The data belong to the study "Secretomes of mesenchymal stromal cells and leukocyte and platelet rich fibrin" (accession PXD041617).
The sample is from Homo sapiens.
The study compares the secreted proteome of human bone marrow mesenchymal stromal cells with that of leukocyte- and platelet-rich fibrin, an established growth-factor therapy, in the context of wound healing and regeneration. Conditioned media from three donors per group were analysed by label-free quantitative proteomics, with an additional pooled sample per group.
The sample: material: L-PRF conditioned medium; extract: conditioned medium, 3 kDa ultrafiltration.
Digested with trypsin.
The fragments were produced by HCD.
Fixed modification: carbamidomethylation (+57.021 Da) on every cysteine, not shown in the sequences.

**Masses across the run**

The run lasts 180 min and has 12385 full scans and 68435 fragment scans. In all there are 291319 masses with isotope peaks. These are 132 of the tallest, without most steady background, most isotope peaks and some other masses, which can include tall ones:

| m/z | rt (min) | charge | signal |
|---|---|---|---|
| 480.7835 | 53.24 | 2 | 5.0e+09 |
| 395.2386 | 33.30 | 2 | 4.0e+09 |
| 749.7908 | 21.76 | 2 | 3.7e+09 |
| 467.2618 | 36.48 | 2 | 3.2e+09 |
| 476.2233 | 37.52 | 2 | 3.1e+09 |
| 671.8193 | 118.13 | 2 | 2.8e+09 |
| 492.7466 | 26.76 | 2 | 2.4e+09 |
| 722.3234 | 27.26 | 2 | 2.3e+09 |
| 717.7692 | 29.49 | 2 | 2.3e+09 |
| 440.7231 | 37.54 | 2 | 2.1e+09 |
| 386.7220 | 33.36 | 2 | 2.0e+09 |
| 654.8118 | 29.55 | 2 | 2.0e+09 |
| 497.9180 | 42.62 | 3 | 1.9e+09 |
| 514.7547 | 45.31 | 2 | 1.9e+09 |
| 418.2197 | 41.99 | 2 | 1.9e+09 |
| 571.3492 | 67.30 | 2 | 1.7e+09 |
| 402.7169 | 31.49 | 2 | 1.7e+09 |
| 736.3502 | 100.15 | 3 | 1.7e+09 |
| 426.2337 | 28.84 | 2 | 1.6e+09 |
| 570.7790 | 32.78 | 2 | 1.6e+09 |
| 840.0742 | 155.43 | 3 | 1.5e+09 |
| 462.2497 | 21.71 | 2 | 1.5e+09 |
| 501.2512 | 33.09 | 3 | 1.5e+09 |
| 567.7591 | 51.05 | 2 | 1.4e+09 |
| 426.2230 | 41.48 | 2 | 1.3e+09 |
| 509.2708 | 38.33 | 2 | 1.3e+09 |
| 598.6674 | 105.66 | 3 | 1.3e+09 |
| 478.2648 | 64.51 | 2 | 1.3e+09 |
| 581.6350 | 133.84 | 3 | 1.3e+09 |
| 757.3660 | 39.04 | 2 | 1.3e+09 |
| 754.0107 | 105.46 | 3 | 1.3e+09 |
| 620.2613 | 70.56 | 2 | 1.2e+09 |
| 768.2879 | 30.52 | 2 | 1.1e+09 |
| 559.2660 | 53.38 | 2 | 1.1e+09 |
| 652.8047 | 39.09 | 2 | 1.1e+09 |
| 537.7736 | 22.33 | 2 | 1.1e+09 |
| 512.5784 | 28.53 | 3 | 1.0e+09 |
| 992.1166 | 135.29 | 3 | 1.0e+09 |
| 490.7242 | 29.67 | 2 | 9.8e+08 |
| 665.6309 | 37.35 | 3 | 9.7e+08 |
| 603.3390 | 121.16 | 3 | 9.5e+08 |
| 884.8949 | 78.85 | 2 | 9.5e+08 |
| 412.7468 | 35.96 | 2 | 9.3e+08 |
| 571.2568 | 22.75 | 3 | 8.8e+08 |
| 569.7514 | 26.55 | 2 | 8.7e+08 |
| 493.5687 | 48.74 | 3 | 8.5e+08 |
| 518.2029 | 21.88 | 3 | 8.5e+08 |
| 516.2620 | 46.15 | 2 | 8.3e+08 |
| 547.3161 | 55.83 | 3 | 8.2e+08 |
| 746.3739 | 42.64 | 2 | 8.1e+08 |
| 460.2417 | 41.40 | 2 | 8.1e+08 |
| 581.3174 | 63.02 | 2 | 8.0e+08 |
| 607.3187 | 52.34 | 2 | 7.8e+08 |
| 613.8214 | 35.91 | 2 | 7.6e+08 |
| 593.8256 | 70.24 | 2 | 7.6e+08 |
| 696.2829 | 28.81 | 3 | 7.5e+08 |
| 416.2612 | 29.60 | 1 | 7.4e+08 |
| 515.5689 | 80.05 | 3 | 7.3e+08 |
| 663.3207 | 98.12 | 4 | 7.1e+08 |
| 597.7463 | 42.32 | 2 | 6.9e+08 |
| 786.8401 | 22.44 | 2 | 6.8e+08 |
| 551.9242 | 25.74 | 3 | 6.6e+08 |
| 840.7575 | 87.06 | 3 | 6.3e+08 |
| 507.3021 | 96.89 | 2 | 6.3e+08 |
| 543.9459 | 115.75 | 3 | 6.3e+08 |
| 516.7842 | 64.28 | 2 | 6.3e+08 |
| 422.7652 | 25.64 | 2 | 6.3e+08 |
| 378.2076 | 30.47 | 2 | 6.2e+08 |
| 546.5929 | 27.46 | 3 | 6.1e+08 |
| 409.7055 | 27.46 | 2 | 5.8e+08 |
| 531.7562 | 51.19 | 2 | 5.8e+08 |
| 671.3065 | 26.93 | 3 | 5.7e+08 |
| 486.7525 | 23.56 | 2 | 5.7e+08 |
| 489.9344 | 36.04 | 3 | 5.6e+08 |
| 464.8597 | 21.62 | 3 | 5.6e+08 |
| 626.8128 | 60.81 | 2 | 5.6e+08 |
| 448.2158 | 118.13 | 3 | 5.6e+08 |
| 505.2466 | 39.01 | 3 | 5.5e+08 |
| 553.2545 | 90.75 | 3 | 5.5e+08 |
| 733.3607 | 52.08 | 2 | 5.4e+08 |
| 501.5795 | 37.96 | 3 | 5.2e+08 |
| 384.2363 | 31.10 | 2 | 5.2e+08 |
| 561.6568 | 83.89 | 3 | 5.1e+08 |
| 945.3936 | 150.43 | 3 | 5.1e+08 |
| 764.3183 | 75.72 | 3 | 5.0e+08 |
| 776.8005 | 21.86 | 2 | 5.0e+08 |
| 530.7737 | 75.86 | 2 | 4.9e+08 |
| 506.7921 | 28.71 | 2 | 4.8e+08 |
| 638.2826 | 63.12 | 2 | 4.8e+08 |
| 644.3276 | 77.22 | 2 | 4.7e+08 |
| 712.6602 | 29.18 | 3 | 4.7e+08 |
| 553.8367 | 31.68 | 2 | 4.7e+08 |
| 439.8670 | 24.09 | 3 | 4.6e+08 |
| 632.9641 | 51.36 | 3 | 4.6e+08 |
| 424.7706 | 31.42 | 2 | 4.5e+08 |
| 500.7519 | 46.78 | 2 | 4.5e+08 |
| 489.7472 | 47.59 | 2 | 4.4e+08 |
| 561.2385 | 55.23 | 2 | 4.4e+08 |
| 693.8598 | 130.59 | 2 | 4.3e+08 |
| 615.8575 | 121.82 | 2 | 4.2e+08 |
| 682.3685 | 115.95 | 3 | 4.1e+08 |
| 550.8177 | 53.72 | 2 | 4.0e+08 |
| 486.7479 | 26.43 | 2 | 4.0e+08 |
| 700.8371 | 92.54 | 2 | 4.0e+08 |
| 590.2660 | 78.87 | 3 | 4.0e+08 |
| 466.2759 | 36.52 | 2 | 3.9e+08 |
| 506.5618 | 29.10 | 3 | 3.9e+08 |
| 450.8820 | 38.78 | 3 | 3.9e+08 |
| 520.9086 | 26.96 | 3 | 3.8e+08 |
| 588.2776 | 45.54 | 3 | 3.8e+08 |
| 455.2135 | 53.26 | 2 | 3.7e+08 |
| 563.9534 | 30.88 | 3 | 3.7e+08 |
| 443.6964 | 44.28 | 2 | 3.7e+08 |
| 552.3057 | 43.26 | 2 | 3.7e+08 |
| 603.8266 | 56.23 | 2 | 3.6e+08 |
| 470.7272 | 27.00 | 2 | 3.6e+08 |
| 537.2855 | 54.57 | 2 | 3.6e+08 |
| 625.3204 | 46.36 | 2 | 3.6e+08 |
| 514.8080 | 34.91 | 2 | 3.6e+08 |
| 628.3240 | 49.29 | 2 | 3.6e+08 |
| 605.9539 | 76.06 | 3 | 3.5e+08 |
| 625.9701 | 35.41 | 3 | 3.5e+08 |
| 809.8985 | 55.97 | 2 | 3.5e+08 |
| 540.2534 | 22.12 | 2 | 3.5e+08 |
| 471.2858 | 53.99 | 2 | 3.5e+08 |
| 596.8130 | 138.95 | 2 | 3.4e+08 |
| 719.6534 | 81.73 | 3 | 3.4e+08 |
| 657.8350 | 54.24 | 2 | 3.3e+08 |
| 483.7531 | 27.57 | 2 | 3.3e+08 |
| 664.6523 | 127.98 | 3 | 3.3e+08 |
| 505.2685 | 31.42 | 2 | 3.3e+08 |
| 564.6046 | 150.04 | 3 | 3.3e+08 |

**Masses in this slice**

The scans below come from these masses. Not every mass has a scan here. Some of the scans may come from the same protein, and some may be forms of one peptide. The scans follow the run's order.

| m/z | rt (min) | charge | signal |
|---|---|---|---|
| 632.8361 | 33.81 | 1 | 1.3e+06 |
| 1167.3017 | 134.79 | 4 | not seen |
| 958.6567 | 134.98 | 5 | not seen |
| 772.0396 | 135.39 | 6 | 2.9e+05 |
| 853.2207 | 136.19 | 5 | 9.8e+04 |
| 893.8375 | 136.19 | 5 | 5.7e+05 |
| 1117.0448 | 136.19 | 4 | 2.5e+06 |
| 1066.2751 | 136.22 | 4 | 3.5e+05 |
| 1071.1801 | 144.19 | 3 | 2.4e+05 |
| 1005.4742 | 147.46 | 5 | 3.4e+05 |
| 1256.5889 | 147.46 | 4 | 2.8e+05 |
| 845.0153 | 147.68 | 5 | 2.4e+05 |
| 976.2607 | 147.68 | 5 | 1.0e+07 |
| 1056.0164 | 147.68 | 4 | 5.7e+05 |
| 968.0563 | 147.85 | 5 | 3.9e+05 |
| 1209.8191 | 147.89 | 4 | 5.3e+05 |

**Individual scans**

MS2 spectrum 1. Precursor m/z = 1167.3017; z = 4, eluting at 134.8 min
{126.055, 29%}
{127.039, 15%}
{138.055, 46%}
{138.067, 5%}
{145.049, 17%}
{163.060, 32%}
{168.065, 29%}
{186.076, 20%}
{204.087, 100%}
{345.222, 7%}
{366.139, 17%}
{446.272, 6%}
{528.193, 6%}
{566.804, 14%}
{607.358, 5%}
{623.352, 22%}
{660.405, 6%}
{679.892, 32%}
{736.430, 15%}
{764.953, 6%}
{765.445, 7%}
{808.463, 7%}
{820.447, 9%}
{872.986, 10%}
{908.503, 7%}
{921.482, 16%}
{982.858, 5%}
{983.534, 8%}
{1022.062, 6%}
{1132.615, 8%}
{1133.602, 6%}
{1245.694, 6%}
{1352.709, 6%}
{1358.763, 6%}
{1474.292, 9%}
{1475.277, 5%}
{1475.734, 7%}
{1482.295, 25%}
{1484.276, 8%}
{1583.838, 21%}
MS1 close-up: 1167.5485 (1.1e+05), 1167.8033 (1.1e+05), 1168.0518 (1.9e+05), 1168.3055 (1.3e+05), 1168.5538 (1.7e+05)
Proposed peptide: LSLHRPALEDLLLGSEAN(HexNAc2Hex8)LTCTLTGLR - 90%
Fragment assignments:
- y3 +GLR, 345.222
- y4 +T, 446.272
- y6 +TL, 660.405
- y7 +C, 820.447
- y8 +T, 921.482
- b5, 607.358
- b10, 1132.615
- b10²⁺, 566.804
- b11 +L, 1245.694
- b11²⁺, 623.352
- b12 +L, 1358.763
- b12²⁺, 679.892
- b13²⁺ +L, 736.430
- b14²⁺ +G, 764.953
- b15²⁺ +S, 808.463
- b16²⁺ +E, 872.986
- b17²⁺ +A, 908.503
- b19²⁺ +NL, 1022.062
- y14-NH3, 1475.734
- ox HexNAc fragment, 138.055
- ox HexNAc-2H2O, 168.065
- ox HexNAc-H2O, 186.076
- ox HexNAc, 204.087
- ox HexHexNAc, 366.139
- ox Hex2HexNAc, 528.193
- Y0²⁺, 1482.295
- Y1²⁺, 1583.838

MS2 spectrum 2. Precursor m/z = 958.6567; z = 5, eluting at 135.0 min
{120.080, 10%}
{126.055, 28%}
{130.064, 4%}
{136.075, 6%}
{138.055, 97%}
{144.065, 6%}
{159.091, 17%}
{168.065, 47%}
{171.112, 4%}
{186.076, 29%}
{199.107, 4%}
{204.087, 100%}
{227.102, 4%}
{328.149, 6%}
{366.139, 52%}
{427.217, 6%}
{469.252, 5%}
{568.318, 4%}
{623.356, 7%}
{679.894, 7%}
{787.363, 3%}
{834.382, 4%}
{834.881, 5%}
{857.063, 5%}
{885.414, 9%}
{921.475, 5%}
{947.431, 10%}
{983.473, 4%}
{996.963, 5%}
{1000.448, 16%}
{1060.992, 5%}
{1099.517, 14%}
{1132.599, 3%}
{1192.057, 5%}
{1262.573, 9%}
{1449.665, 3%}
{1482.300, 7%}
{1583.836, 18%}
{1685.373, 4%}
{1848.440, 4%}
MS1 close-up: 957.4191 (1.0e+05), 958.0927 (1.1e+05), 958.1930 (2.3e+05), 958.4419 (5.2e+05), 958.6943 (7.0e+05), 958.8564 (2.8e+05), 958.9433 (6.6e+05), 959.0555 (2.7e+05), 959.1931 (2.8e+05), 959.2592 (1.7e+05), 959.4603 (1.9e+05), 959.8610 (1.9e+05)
Proposed peptide: no peptide assigned

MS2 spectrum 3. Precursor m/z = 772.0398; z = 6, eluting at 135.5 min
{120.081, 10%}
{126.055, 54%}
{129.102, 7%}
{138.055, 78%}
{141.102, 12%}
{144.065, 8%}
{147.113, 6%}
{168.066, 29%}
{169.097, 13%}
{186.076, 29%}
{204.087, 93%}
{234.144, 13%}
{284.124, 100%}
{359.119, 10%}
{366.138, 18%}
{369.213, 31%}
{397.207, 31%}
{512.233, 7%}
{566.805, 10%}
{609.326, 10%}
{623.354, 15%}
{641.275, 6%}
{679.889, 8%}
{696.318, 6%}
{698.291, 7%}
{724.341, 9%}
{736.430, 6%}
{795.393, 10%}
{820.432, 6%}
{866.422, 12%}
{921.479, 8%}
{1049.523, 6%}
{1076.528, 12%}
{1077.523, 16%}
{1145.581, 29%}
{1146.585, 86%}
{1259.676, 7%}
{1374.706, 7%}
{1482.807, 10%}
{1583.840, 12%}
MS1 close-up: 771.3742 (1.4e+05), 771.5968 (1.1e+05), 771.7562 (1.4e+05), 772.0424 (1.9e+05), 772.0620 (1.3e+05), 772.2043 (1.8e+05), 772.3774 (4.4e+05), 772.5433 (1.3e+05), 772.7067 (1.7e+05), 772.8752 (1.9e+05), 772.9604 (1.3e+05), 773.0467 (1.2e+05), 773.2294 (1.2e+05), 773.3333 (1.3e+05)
Proposed peptide: unidentified

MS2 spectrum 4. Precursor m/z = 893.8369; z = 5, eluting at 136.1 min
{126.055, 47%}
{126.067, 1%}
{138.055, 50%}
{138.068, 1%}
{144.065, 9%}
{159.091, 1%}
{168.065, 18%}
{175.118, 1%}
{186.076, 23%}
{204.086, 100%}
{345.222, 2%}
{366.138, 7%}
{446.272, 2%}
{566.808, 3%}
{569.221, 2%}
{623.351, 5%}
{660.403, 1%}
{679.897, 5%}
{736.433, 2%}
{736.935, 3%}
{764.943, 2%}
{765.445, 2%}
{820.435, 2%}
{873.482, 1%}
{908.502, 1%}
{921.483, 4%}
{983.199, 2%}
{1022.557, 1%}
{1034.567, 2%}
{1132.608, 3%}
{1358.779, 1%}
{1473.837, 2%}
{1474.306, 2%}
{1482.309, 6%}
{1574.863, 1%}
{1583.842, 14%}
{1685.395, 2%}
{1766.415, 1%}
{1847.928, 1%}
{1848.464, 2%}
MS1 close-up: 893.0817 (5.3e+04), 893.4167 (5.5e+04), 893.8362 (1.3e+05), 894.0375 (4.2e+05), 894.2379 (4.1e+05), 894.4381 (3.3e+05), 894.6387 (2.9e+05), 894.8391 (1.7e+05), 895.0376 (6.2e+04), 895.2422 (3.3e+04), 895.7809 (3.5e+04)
Proposed peptide: LSLHRPALEDLLLGSEAN(HexNAc5Hex3)LTCTLTGLR - 90%
Fragment assignments:
- y1 +R, 175.118
- y3 +GL, 345.222
- y4 +T, 446.272
- y6 +TL, 660.403
- y7 +C, 820.435
- y8 +T, 921.483
- y9 +L, 1034.567
- b10, 1132.608
- b10²⁺, 566.808
- b11²⁺ +L, 623.351
- b12 +L, 1358.779
- b12²⁺, 679.897
- b13²⁺ +L, 736.433
- b14²⁺ +G, 764.943
- b17²⁺ +SEA, 908.502
- ox HexNAc fragment, 138.055
- ox HexNAc fragment, 144.065
- ox HexNAc-2H2O, 168.065
- ox HexNAc-H2O, 186.076
- ox HexNAc, 204.086
- ox HexHexNAc, 366.138
- Y0²⁺, 1482.309
- Y1²⁺, 1583.842
- Y2²⁺, 1685.395
- Y3²⁺, 1766.415
- b13²⁺ isotope, 736.935
- b14²⁺ isotope, 765.445

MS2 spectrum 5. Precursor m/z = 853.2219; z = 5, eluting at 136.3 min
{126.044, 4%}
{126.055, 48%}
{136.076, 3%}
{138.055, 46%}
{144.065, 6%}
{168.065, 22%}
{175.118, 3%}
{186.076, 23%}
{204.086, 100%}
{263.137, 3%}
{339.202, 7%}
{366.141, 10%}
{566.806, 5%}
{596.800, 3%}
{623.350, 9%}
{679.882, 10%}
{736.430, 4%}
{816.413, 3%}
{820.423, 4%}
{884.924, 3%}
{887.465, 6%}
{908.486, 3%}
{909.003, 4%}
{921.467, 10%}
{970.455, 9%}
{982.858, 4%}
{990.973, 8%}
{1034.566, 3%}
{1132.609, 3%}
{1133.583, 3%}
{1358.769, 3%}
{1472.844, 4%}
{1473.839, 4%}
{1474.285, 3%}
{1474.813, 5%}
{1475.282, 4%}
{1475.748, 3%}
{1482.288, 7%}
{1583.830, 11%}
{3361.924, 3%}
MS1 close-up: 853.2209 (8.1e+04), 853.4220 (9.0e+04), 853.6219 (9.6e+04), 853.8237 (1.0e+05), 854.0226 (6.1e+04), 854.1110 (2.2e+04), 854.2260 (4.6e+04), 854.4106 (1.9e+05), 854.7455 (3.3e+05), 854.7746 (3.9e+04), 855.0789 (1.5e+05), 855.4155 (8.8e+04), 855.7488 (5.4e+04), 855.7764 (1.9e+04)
Proposed peptide: LSLHRPALEDLLLGSEAN(HexNAc4Hex3)LTCTLTGLR - 90%
Fragment assignments:
- y1 +R, 175.118
- y7, 820.423
- y8 +T, 921.467
- y9 +L, 1034.566
- b10, 1132.609
- b10²⁺, 566.806
- b11²⁺ +L, 623.350
- b12 +L, 1358.769
- b12²⁺, 679.882
- b13²⁺ +L, 736.430
- b17²⁺, 908.486
- ox HexNAc fragment, 138.055
- ox HexNAc fragment, 144.065
- ox HexNAc-2H2O, 168.065
- ox HexNAc-H2O, 186.076
- ox HexNAc, 204.086
- ox HexHexNAc, 366.141
- Y0²⁺, 1482.288
- Y1²⁺, 1583.830

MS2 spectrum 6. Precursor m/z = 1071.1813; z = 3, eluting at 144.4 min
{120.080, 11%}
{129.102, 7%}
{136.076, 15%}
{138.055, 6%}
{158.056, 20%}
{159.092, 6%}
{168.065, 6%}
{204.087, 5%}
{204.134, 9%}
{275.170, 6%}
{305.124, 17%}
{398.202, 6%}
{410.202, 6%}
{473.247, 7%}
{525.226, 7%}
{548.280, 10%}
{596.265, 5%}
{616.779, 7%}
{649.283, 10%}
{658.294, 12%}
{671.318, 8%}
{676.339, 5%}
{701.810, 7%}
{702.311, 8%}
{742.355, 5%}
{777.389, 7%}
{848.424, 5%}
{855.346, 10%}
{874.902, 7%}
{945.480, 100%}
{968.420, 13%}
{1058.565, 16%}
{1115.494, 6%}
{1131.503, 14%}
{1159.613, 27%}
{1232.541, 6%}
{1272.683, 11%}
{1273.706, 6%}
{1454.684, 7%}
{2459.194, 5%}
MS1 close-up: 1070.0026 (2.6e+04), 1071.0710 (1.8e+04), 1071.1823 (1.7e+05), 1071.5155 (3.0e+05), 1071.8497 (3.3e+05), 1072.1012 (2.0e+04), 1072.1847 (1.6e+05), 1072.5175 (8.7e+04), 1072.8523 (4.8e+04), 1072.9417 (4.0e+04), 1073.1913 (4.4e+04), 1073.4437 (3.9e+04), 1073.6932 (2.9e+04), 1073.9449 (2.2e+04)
Proposed peptide: (carb)-NFPPSQDASGDLYTTSSQLTLPATQCLAGK - 40%
Fragment assignments:
- y2 +GK, 204.134
- y3 +A, 275.170
- y5 +CL, 548.280
- y6 +Q, 676.339
- y7 +T, 777.389
- y8 +A, 848.424
- y9 +P, 945.480
- y9²⁺, 473.247
- y10 +L, 1058.565
- y11 +T, 1159.613
- y12 +L, 1272.683
- b1 +(carb)-N, 158.056
- b2 +F, 305.124
- y1-H2O, 129.102
- internal PATQ, 398.202
- internal PPSQ, 410.202
- internal PPSQD, 525.226
- internal PPSQDA, 596.265
- internal PATQCL, 671.318
- imm F, 120.080
- imm Y, 136.076

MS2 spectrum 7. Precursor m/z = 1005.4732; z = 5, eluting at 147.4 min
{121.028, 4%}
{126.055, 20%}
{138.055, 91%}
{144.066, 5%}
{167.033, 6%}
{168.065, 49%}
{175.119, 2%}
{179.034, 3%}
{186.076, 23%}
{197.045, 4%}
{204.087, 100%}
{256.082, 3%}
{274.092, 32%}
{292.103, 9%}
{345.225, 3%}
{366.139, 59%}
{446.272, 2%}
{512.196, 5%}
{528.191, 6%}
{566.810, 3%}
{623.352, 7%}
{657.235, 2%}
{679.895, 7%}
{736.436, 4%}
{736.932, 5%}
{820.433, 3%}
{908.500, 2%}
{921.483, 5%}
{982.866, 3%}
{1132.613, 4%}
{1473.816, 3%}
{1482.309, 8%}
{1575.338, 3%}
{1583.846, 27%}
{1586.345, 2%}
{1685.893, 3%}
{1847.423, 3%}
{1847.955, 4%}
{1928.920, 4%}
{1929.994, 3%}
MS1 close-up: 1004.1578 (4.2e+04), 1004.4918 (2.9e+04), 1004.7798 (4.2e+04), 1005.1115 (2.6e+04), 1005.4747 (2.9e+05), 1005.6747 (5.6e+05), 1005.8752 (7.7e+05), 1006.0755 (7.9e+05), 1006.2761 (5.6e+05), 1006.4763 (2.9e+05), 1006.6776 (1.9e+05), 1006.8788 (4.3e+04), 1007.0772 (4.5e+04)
Proposed peptide: LSLHRPALEDLLLGSEAN(HexNAc4Hex5Fuc1NeuAc1)LTCTLTGLR - 90%
Fragment assignments:
- y1 +R, 175.119
- y3 +GL, 345.225
- y4 +T, 446.272
- y7 +CTL, 820.433
- y8 +T, 921.483
- b10, 1132.613
- b10²⁺, 566.810
- b11²⁺ +L, 623.352
- b12²⁺ +L, 679.895
- b13²⁺ +L, 736.436
- b17²⁺, 908.500
- y18-NH3, 1929.994
- ox HexNAc fragment, 138.055
- ox HexNAc fragment, 144.066
- ox HexNAc-2H2O, 168.065
- ox HexNAc-H2O, 186.076
- ox HexNAc, 204.087
- ox NeuAc-H2O, 274.092
- ox NeuAc, 292.103
- ox HexHexNAc, 366.139
- ox HexHexNAcFuc, 512.196
- ox Hex2HexNAc, 528.191
- ox HexHexNAcNeuAc, 657.235
- Y0²⁺, 1482.309
- Y1²⁺, 1583.846
- Y4²⁺, 1847.423
- b13²⁺ isotope, 736.932

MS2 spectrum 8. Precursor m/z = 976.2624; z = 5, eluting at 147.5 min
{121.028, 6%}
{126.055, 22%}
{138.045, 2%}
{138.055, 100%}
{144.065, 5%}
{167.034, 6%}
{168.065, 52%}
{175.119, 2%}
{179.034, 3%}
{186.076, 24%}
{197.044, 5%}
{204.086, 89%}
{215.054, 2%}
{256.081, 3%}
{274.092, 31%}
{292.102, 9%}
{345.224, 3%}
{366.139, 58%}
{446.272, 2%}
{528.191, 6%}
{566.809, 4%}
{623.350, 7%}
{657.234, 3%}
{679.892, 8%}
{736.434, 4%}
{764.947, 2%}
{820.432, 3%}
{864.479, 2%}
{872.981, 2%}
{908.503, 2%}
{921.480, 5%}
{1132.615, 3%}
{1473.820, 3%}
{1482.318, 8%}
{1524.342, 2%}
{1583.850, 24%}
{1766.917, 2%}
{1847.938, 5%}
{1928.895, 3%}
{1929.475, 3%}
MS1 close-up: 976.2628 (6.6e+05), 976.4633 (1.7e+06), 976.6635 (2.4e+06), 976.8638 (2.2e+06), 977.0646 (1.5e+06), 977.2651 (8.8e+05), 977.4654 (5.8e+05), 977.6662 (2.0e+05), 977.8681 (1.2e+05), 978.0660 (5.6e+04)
Proposed peptide: not identified

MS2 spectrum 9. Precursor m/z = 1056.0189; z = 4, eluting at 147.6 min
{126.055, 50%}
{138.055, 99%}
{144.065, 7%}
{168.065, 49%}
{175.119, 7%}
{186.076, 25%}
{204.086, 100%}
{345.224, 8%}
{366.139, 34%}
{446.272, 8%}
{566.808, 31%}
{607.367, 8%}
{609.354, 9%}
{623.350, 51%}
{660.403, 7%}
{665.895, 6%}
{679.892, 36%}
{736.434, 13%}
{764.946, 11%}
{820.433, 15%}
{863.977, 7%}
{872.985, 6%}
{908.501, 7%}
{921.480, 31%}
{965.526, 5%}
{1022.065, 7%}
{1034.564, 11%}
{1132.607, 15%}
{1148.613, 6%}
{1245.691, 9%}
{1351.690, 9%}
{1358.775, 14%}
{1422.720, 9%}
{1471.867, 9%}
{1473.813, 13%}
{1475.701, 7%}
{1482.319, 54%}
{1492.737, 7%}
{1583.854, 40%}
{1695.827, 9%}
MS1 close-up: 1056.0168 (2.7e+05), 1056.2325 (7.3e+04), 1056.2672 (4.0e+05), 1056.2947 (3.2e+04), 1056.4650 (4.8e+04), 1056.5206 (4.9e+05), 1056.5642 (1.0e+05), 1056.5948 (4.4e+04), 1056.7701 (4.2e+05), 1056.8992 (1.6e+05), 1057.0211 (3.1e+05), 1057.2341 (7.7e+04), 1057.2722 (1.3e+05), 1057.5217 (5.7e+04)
Proposed peptide: none found

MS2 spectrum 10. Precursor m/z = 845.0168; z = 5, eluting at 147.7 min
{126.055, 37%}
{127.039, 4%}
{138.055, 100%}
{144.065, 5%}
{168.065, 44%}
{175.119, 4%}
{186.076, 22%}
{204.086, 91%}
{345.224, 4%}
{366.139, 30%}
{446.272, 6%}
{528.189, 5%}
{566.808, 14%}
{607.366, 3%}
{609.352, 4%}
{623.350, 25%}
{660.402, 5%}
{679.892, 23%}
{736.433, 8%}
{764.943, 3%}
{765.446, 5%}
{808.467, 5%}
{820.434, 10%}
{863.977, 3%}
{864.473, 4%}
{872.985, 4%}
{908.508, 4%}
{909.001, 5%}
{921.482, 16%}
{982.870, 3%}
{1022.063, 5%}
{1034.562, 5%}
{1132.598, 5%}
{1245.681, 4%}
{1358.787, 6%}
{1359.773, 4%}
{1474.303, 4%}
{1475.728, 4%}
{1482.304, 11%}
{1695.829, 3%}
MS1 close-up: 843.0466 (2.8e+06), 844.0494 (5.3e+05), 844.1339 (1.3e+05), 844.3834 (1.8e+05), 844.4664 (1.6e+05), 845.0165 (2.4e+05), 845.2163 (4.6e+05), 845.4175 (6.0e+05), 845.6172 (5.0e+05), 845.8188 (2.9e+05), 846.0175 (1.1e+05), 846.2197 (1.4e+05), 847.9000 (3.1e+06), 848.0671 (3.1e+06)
Proposed peptide: no confident match

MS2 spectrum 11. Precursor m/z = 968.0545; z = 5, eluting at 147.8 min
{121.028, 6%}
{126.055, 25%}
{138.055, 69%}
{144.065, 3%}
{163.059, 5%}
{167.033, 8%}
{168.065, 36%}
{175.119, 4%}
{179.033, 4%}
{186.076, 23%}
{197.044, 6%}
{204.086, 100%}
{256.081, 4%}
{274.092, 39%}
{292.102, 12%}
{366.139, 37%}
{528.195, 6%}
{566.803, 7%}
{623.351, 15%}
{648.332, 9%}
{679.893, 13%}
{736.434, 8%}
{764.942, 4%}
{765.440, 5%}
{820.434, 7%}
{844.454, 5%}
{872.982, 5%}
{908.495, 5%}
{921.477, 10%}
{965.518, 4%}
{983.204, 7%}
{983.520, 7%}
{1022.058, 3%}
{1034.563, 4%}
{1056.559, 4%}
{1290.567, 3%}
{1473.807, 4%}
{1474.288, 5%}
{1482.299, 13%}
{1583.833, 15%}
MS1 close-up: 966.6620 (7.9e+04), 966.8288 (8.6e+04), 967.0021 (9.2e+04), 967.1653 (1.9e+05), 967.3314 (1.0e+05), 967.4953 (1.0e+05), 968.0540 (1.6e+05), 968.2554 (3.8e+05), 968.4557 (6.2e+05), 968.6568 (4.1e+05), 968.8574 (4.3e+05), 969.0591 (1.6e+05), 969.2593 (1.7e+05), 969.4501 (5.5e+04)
Proposed peptide: LSLHRPALEDLLLGSEAN(HexNAc3Hex6NeuAc1)LTCTLTGLR - 90%
Fragment assignments:
- y1 +R, 175.119
- y7, 820.434
- y8 +T, 921.477
- y9 +L, 1034.563
- b10²⁺, 566.803
- b11²⁺ +L, 623.351
- b12²⁺ +L, 679.893
- b13²⁺ +L, 736.434
- b14²⁺ +G, 764.942
- b16²⁺ +SE, 872.982
- b17²⁺ +A, 908.495
- b18²⁺ +N, 965.518
- b19²⁺ +L, 1022.058
- ox HexNAc fragment, 138.055
- ox HexNAc fragment, 144.065
- ox HexNAc-2H2O, 168.065
- ox HexNAc-H2O, 186.076
- ox HexNAc, 204.086
- ox NeuAc-H2O, 274.092
- ox NeuAc, 292.102
- ox HexHexNAc, 366.139
- ox Hex2HexNAc, 528.195
- Y0²⁺, 1482.299
- Y1²⁺, 1583.833
- b14²⁺ isotope, 765.440

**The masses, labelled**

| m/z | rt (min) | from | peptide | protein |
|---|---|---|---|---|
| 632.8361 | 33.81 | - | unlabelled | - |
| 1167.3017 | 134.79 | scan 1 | LSLHRPALEDLLLGSEAN(HexNAc2Hex8)LTCTLTGLR | IGHA1 (or a close relative) |
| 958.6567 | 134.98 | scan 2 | unlabelled | - |
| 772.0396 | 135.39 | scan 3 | unlabelled | - |
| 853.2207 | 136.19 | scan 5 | LSLHRPALEDLLLGSEAN(HexNAc4Hex3)LTCTLTGLR | IGHA1 (or a close relative) |
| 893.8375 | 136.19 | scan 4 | LSLHRPALEDLLLGSEAN(HexNAc5Hex3)LTCTLTGLR | IGHA1 (or a close relative) |
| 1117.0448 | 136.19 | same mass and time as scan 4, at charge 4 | LSLHRPALEDLLLGSEAN(HexNAc5Hex3)LTCTLTGLR | IGHA1 (or a close relative) |
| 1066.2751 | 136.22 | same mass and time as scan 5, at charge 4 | LSLHRPALEDLLLGSEAN(HexNAc4Hex3)LTCTLTGLR | IGHA1 (or a close relative) |
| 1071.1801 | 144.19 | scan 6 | (carb)-NFPPSQDASGDLYTTSSQLTLPATQCLAGK (only a guess) | IGHA1, if the peptide is right |
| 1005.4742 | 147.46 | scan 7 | LSLHRPALEDLLLGSEAN(HexNAc4Hex5Fuc1NeuAc1)LTCTLTGLR | IGHA1 (or a close relative) |
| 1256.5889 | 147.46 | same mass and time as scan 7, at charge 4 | LSLHRPALEDLLLGSEAN(HexNAc4Hex5Fuc1NeuAc1)LTCTLTGLR | IGHA1 (or a close relative) |
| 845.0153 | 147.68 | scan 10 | unlabelled | - |
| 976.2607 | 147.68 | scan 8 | unlabelled | - |
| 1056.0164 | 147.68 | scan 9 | unlabelled | - |
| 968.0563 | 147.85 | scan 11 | LSLHRPALEDLLLGSEAN(HexNAc3Hex6NeuAc1)LTCTLTGLR | IGHA1 (or a close relative) |
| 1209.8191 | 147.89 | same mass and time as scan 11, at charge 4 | LSLHRPALEDLLLGSEAN(HexNAc3Hex6NeuAc1)LTCTLTGLR | IGHA1 (or a close relative) |